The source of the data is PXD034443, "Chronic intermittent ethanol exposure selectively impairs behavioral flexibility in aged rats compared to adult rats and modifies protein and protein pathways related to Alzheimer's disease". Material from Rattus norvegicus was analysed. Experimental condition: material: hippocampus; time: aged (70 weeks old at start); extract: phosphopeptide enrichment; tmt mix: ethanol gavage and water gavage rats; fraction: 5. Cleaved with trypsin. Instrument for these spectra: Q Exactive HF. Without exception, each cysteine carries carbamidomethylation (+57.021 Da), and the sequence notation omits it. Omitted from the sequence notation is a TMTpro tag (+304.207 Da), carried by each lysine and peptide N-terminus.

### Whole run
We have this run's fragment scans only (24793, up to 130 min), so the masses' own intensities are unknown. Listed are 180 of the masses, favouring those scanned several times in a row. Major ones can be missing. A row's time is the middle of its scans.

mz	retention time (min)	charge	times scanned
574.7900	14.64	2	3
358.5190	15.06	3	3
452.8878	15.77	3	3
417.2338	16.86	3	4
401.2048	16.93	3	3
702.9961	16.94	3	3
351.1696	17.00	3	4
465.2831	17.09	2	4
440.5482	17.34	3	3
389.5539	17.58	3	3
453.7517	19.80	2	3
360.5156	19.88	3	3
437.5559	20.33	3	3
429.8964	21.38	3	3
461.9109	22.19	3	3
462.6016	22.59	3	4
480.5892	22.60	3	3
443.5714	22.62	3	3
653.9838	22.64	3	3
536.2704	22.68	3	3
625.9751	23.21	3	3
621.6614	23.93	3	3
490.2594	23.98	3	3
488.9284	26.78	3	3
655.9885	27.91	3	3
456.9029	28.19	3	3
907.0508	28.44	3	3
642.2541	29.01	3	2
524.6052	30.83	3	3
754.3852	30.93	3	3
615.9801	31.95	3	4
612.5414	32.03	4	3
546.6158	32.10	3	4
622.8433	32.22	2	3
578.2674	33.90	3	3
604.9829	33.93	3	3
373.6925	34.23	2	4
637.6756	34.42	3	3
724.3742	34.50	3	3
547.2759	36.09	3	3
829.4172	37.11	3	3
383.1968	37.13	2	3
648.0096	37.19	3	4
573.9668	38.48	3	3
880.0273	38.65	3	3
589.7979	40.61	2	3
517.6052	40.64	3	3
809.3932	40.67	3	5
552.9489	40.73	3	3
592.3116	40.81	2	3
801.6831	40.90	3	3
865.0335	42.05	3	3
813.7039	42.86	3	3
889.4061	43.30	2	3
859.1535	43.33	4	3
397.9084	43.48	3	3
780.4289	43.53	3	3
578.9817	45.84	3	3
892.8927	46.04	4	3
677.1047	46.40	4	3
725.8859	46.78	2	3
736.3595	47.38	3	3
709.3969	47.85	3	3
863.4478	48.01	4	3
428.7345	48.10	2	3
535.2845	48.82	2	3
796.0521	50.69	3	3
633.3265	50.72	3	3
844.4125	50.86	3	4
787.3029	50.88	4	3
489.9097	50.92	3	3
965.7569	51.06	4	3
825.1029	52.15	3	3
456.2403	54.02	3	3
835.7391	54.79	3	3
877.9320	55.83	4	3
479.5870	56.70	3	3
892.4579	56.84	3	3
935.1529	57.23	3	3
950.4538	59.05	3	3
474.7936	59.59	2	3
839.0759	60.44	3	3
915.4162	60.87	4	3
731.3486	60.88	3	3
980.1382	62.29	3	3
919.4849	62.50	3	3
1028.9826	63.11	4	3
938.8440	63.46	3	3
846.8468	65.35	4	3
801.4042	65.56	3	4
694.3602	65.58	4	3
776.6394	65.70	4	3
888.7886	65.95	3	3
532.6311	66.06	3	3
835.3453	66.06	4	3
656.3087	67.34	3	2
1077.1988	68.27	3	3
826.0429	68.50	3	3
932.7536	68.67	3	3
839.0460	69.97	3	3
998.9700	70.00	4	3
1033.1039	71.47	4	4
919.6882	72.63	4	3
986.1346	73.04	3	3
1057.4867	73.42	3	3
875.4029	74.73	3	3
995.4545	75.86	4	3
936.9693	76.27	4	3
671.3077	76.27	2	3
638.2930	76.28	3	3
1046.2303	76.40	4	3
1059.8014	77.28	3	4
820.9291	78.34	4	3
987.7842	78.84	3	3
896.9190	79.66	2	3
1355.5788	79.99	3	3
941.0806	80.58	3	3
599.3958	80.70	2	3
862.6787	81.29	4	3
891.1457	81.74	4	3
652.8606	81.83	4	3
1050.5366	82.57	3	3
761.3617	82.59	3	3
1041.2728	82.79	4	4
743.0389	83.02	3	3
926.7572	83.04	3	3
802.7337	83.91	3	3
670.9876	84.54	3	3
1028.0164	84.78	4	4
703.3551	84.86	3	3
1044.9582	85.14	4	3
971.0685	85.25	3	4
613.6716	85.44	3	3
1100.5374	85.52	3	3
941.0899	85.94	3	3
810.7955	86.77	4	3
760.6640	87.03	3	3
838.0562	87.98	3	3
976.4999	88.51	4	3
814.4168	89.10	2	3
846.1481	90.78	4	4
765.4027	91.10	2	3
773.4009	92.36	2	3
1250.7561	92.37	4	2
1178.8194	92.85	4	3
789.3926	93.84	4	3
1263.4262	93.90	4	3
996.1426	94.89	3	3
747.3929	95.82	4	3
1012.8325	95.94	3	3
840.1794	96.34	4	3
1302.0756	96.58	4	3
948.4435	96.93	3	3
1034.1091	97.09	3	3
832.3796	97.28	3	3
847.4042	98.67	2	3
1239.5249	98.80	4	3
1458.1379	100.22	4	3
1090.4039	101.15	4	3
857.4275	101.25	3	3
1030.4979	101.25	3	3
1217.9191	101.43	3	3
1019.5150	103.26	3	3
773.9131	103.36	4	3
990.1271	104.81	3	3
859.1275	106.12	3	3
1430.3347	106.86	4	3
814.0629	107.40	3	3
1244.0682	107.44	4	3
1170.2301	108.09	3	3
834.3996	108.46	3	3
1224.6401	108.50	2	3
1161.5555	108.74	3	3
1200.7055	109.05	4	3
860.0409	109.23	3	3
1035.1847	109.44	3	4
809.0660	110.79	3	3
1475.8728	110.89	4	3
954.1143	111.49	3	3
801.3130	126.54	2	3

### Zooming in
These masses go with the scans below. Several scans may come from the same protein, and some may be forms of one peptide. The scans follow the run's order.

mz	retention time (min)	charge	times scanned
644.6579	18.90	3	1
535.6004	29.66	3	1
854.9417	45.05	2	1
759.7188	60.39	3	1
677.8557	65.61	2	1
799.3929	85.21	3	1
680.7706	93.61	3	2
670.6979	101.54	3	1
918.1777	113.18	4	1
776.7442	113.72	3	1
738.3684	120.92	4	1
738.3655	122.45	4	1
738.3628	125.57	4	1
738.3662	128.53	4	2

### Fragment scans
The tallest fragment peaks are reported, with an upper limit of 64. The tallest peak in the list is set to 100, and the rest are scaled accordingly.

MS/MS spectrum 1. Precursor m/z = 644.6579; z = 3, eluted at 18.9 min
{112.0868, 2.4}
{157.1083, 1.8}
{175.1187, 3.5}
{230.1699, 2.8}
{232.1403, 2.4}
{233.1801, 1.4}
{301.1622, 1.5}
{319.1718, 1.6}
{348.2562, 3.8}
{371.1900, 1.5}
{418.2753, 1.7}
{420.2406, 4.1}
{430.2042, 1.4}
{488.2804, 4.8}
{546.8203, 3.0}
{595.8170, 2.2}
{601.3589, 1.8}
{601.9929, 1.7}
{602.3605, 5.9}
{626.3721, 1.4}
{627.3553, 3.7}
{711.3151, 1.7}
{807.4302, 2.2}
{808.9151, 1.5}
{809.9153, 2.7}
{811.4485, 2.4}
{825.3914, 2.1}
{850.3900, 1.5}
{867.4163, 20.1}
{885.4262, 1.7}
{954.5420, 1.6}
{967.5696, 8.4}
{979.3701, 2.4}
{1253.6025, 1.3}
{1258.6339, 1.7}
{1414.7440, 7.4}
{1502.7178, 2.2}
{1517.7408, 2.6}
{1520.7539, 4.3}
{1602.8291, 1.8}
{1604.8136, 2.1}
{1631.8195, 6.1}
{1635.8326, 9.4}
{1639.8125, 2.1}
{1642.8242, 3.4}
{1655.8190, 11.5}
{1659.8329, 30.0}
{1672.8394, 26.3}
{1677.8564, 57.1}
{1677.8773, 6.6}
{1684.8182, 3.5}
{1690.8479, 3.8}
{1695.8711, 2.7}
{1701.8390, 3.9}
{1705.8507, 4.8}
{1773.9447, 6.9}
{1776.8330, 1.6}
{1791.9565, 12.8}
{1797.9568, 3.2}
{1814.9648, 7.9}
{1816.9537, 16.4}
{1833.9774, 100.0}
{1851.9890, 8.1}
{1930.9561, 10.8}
Annotated peaks: Imm-R-NH3 = 112.0868; y1-H2O = 157.1083; y1 = 175.1187; y2 = 232.1403; y3-H2O = 301.1622; y3 = 319.1718; y6^2 = 371.1900; b1 = 420.2406; y4-H2O = 430.2042; y8-H3PO4 = 867.4163; b3 = 967.5696; y10-H3PO4 = 1414.7440
Peptide candidates:
  DKDGS(+79.97)HRESGR	80%
  DKDGSHRES(+79.97)GR	10%

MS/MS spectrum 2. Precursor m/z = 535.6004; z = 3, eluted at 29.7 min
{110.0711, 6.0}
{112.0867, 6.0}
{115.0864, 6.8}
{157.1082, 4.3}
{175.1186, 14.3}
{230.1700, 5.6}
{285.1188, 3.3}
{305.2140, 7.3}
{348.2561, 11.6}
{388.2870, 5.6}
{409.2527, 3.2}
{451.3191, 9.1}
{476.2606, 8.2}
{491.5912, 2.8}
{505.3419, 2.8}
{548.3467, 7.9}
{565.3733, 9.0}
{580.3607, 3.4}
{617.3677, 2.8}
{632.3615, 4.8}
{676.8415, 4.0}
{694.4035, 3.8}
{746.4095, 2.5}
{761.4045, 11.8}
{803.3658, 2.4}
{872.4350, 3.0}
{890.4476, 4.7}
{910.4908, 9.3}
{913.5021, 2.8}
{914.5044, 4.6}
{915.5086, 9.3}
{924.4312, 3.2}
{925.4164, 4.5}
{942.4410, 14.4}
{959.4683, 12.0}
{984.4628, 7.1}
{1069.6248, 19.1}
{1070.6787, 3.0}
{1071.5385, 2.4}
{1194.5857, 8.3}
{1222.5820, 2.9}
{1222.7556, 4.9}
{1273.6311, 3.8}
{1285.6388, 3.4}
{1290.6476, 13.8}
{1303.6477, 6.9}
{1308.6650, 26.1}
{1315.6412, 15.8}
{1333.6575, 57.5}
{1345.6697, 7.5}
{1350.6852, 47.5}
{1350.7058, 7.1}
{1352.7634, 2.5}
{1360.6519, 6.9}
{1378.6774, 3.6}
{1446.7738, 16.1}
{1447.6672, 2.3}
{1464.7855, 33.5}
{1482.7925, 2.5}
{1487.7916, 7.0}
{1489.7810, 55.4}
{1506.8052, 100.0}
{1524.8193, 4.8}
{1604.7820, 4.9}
Annotated peaks: Imm-R-NH3 = 112.0867; y1-H2O = 157.1082; y1 = 175.1186; tag ion = 305.2140; y4 = 476.2606; b2 = 548.3467; b3-H3PO4 = 617.3677; y5 = 632.3615; b4-H3PO4 = 746.4095; y6 = 761.4045; y7-H2O = 872.4350; y7 = 890.4476; y8-H3PO4 = 959.4683; parent = 1604.7820
Peptide candidates:
  SRS(+79.97)EERGPFR	90%

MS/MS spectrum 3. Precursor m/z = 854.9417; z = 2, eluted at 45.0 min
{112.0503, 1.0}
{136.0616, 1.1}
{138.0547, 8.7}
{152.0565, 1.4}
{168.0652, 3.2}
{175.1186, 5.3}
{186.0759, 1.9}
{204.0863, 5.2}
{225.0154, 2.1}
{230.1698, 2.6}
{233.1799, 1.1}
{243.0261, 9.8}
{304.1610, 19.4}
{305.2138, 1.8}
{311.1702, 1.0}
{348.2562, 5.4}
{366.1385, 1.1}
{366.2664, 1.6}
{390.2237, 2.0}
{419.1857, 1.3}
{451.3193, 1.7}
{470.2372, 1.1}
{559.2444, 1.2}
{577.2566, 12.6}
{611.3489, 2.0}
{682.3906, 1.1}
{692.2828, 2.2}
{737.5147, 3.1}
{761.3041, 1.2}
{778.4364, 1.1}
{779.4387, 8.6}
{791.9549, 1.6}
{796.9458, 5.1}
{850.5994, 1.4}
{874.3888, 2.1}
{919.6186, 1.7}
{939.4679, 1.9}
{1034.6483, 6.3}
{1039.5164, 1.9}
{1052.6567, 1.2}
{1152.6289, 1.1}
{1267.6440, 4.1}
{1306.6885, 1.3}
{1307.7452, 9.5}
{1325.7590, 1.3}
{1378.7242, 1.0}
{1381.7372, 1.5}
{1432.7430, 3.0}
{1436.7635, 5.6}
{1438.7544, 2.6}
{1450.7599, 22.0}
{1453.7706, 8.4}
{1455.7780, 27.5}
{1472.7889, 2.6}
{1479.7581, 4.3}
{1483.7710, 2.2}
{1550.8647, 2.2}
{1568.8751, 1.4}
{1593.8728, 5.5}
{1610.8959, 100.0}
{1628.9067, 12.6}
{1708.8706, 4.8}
Annotated peaks: y1 = 175.1186; y2 = 304.1610; tag ion = 305.2138; y3 = 419.1857; y5-H2O = 559.2444; y5 = 577.2566; y6 = 692.2828; b1 = 737.5147; y7-H3PO4 = 761.3041; b2 = 850.5994; y8-H3PO4 = 874.3888; b3-H3PO4 = 919.6186; b4-H3PO4 = 1034.6483; b7-H3PO4 = 1307.7452; parent = 1708.8706
Peptide candidates:
  KLS(+79.97)DASDER	98%

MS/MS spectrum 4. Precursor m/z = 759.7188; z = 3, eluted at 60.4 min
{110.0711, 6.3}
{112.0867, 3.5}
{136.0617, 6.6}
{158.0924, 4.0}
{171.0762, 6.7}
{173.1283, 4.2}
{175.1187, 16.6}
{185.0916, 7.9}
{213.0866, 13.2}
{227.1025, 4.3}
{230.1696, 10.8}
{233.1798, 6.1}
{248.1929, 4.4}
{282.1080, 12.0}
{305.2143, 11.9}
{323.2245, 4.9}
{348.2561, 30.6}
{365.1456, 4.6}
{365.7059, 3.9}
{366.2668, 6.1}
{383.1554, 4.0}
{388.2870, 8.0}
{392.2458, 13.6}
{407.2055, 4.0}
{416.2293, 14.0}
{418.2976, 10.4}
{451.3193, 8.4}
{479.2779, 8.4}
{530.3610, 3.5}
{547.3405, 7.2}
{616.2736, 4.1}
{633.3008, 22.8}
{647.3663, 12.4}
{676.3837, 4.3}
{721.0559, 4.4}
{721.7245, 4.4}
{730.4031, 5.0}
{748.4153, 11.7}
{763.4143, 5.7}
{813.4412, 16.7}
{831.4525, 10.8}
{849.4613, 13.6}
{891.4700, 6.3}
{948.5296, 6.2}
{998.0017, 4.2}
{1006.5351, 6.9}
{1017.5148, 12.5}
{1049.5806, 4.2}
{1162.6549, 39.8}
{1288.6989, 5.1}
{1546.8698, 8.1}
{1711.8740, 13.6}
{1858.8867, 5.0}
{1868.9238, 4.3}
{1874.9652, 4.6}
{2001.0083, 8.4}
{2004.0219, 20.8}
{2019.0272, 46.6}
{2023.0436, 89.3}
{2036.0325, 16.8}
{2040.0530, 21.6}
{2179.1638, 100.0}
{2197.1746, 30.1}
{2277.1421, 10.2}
Annotated peaks: Imm-R-NH3 = 112.0867; y1-NH3 = 158.0924; y1 = 175.1187; tag ion = 305.2143; y3 = 407.2055; b1 = 418.2976; b2 = 547.3405; y5-NH3 = 616.2736; y5 = 633.3008; b3 = 676.3837; b4 = 763.4143; b5 = 891.4700; b7-H3PO4 = 1017.5148; y7 = 1162.6549; y9-H3PO4 = 1288.6989; b9-H3PO4 = 1546.8698; parent = 2277.1421
Peptide candidates:
  LEESQGS(+79.97)PKPETMR	99%

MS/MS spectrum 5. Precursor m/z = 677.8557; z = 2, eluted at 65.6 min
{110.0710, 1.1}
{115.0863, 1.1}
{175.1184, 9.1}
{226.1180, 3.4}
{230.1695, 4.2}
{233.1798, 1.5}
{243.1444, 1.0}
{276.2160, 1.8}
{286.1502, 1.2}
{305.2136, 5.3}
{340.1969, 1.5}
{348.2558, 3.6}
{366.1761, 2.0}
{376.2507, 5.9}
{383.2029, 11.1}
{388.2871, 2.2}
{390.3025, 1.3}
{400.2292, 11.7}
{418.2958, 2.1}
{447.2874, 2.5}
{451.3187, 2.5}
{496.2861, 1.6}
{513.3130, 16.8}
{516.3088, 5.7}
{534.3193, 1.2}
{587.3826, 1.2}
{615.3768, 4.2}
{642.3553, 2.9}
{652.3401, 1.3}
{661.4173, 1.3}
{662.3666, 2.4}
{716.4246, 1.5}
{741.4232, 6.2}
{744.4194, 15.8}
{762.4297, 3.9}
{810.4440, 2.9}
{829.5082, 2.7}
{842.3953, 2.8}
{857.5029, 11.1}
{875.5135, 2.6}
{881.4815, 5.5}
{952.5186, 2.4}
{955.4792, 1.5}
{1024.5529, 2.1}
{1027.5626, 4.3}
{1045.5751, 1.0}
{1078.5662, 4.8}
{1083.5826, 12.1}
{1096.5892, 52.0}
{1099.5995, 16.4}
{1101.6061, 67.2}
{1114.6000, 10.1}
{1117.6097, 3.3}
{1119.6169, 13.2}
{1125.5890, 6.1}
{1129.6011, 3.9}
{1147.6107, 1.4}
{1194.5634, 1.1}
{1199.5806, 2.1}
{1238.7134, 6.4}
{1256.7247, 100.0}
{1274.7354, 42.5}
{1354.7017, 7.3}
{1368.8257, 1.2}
Annotated peaks: y1 = 175.1184; y2-NH3 = 286.1502; tag ion = 305.2136; a1 = 348.2558; b1 = 376.2507; y3-NH3 = 383.2029; y3 = 400.2292; b2 = 447.2874; y4-NH3 = 496.2861; y4 = 513.3130; b3-H3PO4 = 516.3088; b4-H3PO4 = 615.3768; y5 = 642.3553; y6 = 741.4232; b5-H3PO4 = 744.4194; y7-H3PO4 = 810.4440; b5 = 842.3953; b6-H3PO4 = 857.5029; y8-H3PO4 = 881.4815; b6 = 955.4792; parent = 1354.7017
Peptide candidates:
  AAS(+79.97)VELPQR	99%

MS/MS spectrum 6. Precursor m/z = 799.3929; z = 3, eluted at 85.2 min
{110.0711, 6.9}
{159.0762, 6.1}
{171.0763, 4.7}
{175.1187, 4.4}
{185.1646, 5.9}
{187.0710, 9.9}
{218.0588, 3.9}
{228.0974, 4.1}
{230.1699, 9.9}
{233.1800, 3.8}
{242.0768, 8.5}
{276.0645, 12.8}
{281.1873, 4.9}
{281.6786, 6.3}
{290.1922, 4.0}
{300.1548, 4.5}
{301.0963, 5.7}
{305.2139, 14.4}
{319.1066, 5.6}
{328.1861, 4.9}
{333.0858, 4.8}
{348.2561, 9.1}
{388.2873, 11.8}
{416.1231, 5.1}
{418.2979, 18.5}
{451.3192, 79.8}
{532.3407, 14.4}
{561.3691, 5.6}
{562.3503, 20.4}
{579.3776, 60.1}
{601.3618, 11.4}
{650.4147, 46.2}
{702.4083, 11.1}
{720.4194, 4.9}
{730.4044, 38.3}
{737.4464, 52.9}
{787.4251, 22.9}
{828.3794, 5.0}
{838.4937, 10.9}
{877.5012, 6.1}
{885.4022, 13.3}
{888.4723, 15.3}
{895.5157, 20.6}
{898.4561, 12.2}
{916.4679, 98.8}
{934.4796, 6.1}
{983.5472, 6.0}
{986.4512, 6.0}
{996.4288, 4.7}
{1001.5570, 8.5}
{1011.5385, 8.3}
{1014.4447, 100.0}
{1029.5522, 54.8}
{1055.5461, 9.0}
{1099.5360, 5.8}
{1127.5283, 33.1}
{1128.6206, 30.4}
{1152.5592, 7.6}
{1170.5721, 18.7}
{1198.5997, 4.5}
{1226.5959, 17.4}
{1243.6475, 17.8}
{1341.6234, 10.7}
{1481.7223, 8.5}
Annotated peaks: int GT = 159.0762; int EG = 187.0710; int CG = 218.0588; int DC = 276.0645; y2-NH3^2 = 281.6786; y2^2 = 290.1922; int GEL = 300.1548; int CGT-H2O = 301.0963; tag ion = 305.2139; int CGT = 319.1066; int LVD = 328.1861; int DCG = 333.0858; b1 = 418.2979; y1 = 451.3192; b2 = 532.3407; y2-H2O = 561.3691; y2-NH3 = 562.3503; y2 = 579.3776; b3-H3PO4 = 601.3618; y3 = 650.4147; y4-NH3 = 720.4194; b4-H3PO4 = 730.4044; y4 = 737.4464; b5-H3PO4 = 787.4251; b4 = 828.3794; y5 = 838.4937; y6-H2O = 877.5012; b5 = 885.4022; y6 = 895.5157; b6-H3PO4 = 916.4679; a6 = 986.4512; b6-H2O = 996.4288; b6 = 1014.4447; b7-H3PO4 = 1029.5522; y7 = 1055.5461; a7 = 1099.5360; b7 = 1127.5283; b8-H3PO4 = 1128.6206; y8-H2O = 1152.5592; y8 = 1170.5721; a8 = 1198.5997; b8 = 1226.5959; b9-H3PO4 = 1243.6475; b9 = 1341.6234
Peptide candidates:
  LNS(+79.97)EGELVDCGTSAQK	99%

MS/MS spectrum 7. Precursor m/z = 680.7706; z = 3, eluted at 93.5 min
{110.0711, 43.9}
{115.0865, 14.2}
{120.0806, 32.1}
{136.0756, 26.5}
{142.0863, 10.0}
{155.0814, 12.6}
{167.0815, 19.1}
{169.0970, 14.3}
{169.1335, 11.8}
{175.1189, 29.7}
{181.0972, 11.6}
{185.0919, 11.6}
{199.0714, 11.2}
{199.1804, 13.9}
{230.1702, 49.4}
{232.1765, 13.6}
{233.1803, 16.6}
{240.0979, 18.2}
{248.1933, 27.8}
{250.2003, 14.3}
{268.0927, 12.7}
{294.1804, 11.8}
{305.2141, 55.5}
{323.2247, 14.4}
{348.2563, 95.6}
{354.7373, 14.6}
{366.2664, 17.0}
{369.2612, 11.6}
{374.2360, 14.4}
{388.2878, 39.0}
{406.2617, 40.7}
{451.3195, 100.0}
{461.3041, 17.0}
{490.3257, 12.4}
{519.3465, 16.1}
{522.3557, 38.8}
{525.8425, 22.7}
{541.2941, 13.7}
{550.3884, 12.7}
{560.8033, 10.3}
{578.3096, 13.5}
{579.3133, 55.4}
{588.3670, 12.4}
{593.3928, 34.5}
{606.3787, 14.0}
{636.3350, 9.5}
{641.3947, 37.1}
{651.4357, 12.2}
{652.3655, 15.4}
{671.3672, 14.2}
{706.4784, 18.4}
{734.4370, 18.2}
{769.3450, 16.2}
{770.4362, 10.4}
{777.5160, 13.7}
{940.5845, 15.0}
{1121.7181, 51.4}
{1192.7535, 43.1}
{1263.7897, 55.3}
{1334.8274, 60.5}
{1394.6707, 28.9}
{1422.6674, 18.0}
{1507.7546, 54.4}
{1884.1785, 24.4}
Annotated peaks: tag ion = 305.2141; b1^2 = 369.2612; y1 = 451.3195; b3^2 = 490.3257; y2 = 522.3557; b4^2 = 525.8425; b6-NH3^2 = 588.3670; y3 = 593.3928; y4 = 706.4784; y5 = 777.5160; b5 = 1121.7181; b6 = 1192.7535; b7 = 1263.7897; b8 = 1334.8274
Peptide candidates:
  KLEAAAAALAAK	99%

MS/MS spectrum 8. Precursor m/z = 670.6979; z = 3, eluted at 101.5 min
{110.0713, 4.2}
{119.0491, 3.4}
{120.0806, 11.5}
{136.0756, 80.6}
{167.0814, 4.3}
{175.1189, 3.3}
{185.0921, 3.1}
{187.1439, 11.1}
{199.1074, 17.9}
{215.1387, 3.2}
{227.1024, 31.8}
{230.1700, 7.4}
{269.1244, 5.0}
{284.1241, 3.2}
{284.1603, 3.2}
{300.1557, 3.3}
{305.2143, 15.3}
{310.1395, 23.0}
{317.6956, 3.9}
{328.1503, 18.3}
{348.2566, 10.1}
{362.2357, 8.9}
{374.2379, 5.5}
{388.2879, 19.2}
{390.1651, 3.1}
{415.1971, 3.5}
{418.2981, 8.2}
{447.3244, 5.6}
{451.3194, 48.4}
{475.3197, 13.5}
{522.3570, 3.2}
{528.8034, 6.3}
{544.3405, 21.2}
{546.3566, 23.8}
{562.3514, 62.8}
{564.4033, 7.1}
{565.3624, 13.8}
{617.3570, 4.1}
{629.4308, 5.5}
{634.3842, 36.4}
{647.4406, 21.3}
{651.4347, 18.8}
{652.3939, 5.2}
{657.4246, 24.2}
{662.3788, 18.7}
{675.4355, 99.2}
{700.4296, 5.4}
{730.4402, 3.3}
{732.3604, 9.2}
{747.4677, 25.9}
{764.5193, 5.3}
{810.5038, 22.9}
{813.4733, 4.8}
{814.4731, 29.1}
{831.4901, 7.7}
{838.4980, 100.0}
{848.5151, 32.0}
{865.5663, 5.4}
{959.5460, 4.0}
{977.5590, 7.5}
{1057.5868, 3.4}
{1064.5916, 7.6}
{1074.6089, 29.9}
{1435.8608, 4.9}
Annotated peaks: Imm-Y = 136.0756; int TL-CO = 187.1439; int PE-CO = 199.1074; int TL = 215.1387; int PE = 227.1024; tag ion = 305.2143; int PET-H2O = 310.1395; y3-H3PO4^2 = 317.6956; int PET = 328.1503; b1 = 362.2357; y4-H3PO4^2 = 374.2379; int YPE = 390.1651; a2 = 447.3244; y1 = 451.3194; b2 = 475.3197; b3-H2O = 544.3405; b3 = 562.3514; y2 = 565.3624; y3-H3PO4 = 634.3842; a4 = 647.4406; b4-H2O = 657.4246; b4 = 675.4355; y3 = 732.3604; y4-H3PO4 = 747.4677; a5 = 810.5038; b5 = 838.4980; y5-H3PO4 = 848.5151; y6-H3PO4 = 977.5590; b7 = 1064.5916; y7-H3PO4 = 1074.6089
Peptide candidates:
  GISIYPETLS(+79.97)NK	99%

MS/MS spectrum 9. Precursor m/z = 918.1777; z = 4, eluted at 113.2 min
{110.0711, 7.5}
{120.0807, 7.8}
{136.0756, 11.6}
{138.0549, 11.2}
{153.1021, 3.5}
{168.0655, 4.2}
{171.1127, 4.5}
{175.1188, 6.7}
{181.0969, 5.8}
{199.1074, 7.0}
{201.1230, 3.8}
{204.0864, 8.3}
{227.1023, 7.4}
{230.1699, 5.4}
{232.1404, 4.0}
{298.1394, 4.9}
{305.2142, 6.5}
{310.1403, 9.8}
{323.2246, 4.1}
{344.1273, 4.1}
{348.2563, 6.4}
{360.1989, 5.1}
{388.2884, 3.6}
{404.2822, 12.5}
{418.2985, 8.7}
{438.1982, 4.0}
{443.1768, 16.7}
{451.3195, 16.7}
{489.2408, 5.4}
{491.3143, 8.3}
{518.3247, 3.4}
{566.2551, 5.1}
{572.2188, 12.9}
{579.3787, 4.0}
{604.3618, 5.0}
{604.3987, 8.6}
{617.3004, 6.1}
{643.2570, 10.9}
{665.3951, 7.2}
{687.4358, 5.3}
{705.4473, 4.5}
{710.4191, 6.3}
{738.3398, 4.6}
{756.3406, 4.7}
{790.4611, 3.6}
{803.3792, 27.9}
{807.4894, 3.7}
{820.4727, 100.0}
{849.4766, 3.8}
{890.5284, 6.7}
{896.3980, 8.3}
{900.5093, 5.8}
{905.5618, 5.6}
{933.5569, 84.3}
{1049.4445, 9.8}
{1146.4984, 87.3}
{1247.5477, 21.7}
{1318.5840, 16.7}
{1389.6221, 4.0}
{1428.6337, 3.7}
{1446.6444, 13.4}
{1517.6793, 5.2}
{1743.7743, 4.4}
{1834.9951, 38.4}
Annotated peaks: int LG = 171.1127; y1 = 175.1188; int PT-H2O = 181.0969; int PT = 199.1074; int SL = 201.1230; int PE = 227.1023; y2 = 232.1404; int PEA = 298.1394; tag ion = 305.2142; int PMD = 344.1273; y3 = 360.1989; b1 = 404.2822; int PTED = 443.1768; y4 = 489.2408; b2 = 491.3143; int PTEDE = 572.2188; b3 = 604.3987; y5 = 617.3004; int PTEDEA = 643.2570; b4-H2O = 687.4358; b4 = 705.4473; y6 = 803.3792; b5 = 820.4727; a6 = 905.5618; b6 = 933.5569; y8 = 1049.4445; y9 = 1146.4984; y10 = 1247.5477; y11 = 1318.5840; y12 = 1389.6221; y13-H2O = 1428.6337; y13 = 1446.6444; y14 = 1517.6793; y16 = 1743.7743
Peptide candidates:
  VSLTDIPTEDEALGT(+79.97)PEAGAATPMDWQEQGR	75%
  VSLTDIPT(+79.97)EDEALGTPEAGAATPMDWQEQGR	25%

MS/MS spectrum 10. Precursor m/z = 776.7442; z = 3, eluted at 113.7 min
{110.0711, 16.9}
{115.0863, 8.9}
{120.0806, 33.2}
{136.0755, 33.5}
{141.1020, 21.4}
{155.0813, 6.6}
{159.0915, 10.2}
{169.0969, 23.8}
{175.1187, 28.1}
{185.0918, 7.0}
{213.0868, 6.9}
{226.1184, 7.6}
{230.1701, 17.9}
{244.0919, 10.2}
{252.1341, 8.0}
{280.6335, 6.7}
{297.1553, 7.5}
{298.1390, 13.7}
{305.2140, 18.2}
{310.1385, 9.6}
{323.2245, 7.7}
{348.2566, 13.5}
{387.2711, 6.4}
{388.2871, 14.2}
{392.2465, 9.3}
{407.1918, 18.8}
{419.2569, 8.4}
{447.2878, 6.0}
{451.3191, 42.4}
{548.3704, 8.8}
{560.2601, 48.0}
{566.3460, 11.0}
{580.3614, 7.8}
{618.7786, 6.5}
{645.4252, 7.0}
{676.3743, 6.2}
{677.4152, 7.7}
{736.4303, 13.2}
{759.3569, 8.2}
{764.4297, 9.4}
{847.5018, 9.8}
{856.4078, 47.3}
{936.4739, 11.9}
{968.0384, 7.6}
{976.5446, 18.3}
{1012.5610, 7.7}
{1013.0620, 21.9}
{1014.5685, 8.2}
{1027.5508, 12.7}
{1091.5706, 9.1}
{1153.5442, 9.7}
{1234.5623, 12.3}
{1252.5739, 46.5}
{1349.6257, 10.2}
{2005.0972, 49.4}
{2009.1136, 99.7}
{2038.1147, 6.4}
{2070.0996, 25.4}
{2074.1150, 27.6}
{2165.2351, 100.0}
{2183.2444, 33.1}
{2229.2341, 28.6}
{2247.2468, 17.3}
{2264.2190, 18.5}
Annotated peaks: Imm-F = 120.0806; y1 = 175.1187; tag ion = 305.2140; y3 = 387.2711; b1 = 392.2465; b3-H3PO4^2 = 447.2878; y7 = 847.5018; y8 = 976.5446; y9 = 1091.5706
Peptide candidates:
  SKS(+79.97)M(+15.99)VDELFAEIVR	90%

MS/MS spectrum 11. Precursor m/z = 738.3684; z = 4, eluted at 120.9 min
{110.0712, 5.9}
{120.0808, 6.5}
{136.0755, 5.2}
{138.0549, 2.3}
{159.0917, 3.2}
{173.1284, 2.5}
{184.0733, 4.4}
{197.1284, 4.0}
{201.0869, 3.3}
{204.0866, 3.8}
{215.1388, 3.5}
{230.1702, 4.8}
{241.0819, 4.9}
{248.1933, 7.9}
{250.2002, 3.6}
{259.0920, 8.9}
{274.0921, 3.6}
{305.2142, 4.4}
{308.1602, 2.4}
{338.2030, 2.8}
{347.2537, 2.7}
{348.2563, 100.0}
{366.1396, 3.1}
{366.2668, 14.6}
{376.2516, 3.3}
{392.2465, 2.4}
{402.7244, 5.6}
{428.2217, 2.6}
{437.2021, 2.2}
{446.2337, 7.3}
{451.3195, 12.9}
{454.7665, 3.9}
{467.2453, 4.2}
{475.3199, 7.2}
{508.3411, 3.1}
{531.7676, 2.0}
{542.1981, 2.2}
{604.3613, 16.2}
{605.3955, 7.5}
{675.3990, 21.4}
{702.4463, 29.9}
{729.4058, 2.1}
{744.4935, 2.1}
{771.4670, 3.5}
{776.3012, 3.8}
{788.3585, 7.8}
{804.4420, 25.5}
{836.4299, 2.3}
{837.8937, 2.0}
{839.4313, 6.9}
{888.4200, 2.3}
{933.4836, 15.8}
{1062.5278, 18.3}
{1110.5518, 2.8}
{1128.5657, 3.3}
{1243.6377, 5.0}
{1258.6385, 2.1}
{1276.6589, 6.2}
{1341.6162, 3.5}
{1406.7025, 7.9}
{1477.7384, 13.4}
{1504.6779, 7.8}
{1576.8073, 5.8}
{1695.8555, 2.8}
Annotated peaks: Imm-H = 110.0712; Imm-Y = 136.0755; int LT-H2O = 197.1284; int EA = 201.0869; int LT = 215.1388; int EE-H2O = 241.0819; int EE = 259.0920; tag ion = 305.2142; a1 = 348.2563; b1 = 376.2516; y1 = 451.3195; y6-H3PO4^2 = 454.7665; b2 = 475.3199; y2 = 508.3411; b3 = 604.3613; y3 = 605.3955; b4 = 675.3990; y4 = 702.4463; y5-H3PO4 = 771.4670; y11^2 = 788.3585; b5 = 804.4420; y12^2 = 837.8937; y13-H3PO4^2 = 839.4313; y13^2 = 888.4200; b6 = 933.4836; b7 = 1062.5278; y9-H3PO4 = 1243.6377; b9-H2O = 1258.6385; b9 = 1276.6589; y9 = 1341.6162; y10-H3PO4 = 1406.7025; y11-H3PO4 = 1477.7384; y10 = 1504.6779; y12-H3PO4 = 1576.8073
Peptide candidates:
  AVEAEEELTVAYGYDHS(+79.97)PPGK	90%

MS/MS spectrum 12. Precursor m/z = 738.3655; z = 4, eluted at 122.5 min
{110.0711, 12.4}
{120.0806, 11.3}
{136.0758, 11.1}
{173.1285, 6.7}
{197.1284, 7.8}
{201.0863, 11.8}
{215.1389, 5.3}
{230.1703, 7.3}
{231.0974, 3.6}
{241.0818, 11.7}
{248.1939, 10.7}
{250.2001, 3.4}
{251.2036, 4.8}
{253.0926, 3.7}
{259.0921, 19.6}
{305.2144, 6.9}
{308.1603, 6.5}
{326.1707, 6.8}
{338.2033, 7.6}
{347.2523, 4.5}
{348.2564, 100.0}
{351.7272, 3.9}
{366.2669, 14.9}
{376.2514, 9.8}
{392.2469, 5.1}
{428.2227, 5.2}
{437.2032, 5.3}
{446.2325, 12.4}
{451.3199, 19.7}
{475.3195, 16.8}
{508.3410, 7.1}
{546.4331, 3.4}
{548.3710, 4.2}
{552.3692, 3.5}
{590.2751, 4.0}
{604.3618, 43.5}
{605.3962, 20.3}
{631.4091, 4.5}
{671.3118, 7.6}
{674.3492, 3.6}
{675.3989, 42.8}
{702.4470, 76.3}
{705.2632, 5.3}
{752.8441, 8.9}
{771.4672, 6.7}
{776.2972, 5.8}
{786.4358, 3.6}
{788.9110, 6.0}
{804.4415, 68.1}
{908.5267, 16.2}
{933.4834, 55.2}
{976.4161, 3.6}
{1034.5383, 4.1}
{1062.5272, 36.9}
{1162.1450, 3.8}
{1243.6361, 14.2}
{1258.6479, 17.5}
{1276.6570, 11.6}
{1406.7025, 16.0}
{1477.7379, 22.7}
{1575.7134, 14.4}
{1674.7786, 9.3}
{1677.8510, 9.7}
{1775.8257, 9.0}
The same precursor as scan 11, but 2 min later. The peaks in common include that scan's b5, b6, b7, b9, y1, y2, y3 and y4.
Annotated peaks: Imm-H = 110.0711; Imm-Y = 136.0758; int LT-H2O = 197.1284; int EA = 201.0863; int LT = 215.1389; int EE-CO = 231.0974; int EE-H2O = 241.0818; int DH = 253.0926; int EE = 259.0921; tag ion = 305.2144; a1 = 348.2564; y4^2 = 351.7272; b1 = 376.2514; y1 = 451.3199; b2 = 475.3195; y2 = 508.3410; b3 = 604.3618; y3 = 605.3962; y9^2 = 671.3118; b4 = 675.3989; y4 = 702.4470; y10^2 = 752.8441; y5-H3PO4 = 771.4672; b5-H2O = 786.4358; y12-H3PO4^2 = 788.9110; b5 = 804.4415; y6-H3PO4 = 908.5267; b6 = 933.4834; a7 = 1034.5383; b7 = 1062.5272; y9-H3PO4 = 1243.6361; b9-H2O = 1258.6479; b9 = 1276.6570; y10-H3PO4 = 1406.7025; y11-H3PO4 = 1477.7379; y11 = 1575.7134; y12 = 1674.7786; y13-H3PO4 = 1677.8510; y13 = 1775.8257
Peptide candidates:
  AVEAEEELTVAYGYDHS(+79.97)PPGK	99%

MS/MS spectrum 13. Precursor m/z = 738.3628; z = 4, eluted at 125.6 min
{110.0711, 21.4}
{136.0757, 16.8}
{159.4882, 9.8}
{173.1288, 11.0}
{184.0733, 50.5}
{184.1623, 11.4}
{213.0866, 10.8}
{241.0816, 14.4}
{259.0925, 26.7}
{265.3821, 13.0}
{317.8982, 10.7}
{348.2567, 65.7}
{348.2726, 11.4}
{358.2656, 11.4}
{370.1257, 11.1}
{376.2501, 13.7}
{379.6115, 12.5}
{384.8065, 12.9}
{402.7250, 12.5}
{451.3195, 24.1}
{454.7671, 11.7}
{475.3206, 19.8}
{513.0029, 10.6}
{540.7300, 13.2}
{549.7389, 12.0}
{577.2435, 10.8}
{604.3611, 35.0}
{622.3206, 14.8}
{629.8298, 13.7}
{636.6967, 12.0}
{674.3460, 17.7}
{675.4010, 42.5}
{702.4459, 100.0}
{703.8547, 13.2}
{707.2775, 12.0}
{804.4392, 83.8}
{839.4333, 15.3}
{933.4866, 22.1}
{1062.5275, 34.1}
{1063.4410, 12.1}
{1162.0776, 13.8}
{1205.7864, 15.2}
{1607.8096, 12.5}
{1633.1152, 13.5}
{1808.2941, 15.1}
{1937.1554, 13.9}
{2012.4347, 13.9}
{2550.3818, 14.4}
Same precursor as scan 12, but 3 min later. The peaks in common include scan 12's b2, b3, b4, b5, b6, b7, y1 and y4.
Annotated peaks: Imm-H = 110.0711; Imm-Y = 136.0757; int EE-H2O = 241.0816; int EE = 259.0925; a1 = 348.2567; b1 = 376.2501; y1 = 451.3195; y6-H3PO4^2 = 454.7671; b2 = 475.3206; b3 = 604.3611; y9-H3PO4^2 = 622.3206; b4 = 675.4010; y4 = 702.4459; y10-H3PO4^2 = 703.8547; b5 = 804.4392; y13-H3PO4^2 = 839.4333; b6 = 933.4866; b7 = 1062.5275
Peptide candidates:
  AVEAEEELTVAYGYDHS(+79.97)PPGK	99%

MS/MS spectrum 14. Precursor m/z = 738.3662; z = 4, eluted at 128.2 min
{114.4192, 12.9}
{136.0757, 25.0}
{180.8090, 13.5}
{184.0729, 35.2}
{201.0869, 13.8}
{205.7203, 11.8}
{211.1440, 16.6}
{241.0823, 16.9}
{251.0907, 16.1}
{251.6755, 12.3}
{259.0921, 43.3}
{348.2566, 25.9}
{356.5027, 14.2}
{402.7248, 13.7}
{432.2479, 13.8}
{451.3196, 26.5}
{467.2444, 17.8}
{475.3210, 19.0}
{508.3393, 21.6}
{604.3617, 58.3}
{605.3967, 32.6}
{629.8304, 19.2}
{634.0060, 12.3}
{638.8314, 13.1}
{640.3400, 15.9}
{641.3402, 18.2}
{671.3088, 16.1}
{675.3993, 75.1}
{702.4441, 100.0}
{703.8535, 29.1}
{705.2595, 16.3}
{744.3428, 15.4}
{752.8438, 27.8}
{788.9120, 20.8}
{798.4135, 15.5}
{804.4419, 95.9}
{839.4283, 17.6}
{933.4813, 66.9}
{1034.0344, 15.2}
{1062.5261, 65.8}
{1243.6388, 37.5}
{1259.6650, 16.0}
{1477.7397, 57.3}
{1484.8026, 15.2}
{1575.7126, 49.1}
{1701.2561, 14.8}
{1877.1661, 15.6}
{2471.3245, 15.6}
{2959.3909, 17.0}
The same precursor as scan 12, but 6 min later. Recurring here: scan 12's b7, y1, y2, y3, y4, y9^2, y10^2 and y11.
Annotated peaks: Imm-Y = 136.0757; int EA = 201.0869; int EE-H2O = 241.0823; int EE = 259.0921; a1 = 348.2566; y1 = 451.3196; b2 = 475.3210; y2 = 508.3393; b3 = 604.3617; y3 = 605.3967; y9^2 = 671.3088; b4 = 675.3993; y4 = 702.4441; y10-H3PO4^2 = 703.8535; y10^2 = 752.8438; y12-H3PO4^2 = 788.9120; b5 = 804.4419; y13-H3PO4^2 = 839.4283; b6 = 933.4813; b7 = 1062.5261; y9-H3PO4 = 1243.6388; y11-H3PO4 = 1477.7397; y11 = 1575.7126
Peptide candidates:
  AVEAEEELTVAYGYDHS(+79.97)PPGK	99%

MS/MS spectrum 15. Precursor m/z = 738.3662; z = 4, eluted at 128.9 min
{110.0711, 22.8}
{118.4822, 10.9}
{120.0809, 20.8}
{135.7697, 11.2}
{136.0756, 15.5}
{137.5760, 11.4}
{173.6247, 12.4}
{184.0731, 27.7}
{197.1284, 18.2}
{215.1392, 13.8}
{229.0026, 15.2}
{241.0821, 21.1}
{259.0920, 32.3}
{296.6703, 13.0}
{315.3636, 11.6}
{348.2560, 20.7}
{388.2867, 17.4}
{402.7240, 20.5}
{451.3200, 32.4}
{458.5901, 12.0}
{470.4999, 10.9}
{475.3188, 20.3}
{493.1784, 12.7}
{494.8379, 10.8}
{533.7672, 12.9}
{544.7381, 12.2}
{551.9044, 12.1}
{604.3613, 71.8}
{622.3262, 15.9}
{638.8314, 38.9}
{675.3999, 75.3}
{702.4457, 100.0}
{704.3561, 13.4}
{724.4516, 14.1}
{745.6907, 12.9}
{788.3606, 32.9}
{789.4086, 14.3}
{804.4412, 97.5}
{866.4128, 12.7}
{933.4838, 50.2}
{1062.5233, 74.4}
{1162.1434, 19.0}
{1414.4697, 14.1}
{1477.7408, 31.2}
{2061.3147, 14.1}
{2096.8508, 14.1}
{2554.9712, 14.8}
The same precursor as scan 14. Recurring here: that scan's b2, b3, b4, b5, b6, b7, y1 and y4.
Annotated peaks: Imm-H = 110.0711; Imm-Y = 136.0756; int LT-H2O = 197.1284; int LT = 215.1392; int EE-H2O = 241.0821; int EE = 259.0920; a1 = 348.2560; y1 = 451.3200; b2 = 475.3188; b3 = 604.3613; y9-H3PO4^2 = 622.3262; b4 = 675.3999; y4 = 702.4457; y11^2 = 788.3606; b5 = 804.4412; b6 = 933.4838; b7 = 1062.5233; y11-H3PO4 = 1477.7408
Peptide candidates:
  AVEAEEELTVAYGYDHS(+79.97)PPGK	98%

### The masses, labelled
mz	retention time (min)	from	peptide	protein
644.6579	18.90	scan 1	DKDGS(+79.97)HRESGR (site uncertain)	Syt11
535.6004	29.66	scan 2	SRS(+79.97)EERGPFR	Speg
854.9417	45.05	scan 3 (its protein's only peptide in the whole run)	KLS(+79.97)DASDER	Fam91a1 (rests on one peptide)
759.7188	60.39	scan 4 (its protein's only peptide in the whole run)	LEESQGS(+79.97)PKPETMR	Garnl3 (rests on one peptide)
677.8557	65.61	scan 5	AAS(+79.97)VELPQR	Speg
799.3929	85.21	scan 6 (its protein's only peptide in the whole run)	LNS(+79.97)EGELVDCGTSAQK	Spr (rests on one peptide)
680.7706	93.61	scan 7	KLEAAAAALAAK	Rpl4
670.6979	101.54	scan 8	GISIYPETLS(+79.97)NK	Syt11
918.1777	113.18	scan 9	VSLTDIPTEDEALGT(+79.97)PEAGAATPMDWQEQGR (site uncertain)	Speg
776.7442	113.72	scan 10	SKS(+79.97)M(+15.99)VDELFAEIVR	a variant or close relative of Rap2b
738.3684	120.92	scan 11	AVEAEEELTVAYGYDHS(+79.97)PPGK	Setd7
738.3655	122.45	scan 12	AVEAEEELTVAYGYDHS(+79.97)PPGK	Setd7
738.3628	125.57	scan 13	AVEAEEELTVAYGYDHS(+79.97)PPGK	Setd7
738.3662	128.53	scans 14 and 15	AVEAEEELTVAYGYDHS(+79.97)PPGK	Setd7

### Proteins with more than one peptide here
- Scans 1 and 8: 2 peptides of Synaptotagmin-11 (Syt11, O08835). These scans cover residues 61-72 and 81-91 of its 430 residues.
- Scans 2, 5 and 9: 3 peptides of Striated muscle-specific serine/threonine-protein kinase (Speg, Q63638). These scans cover residues 1953-1983, 2040-2048 and 2356-2365 of its 3259 residues.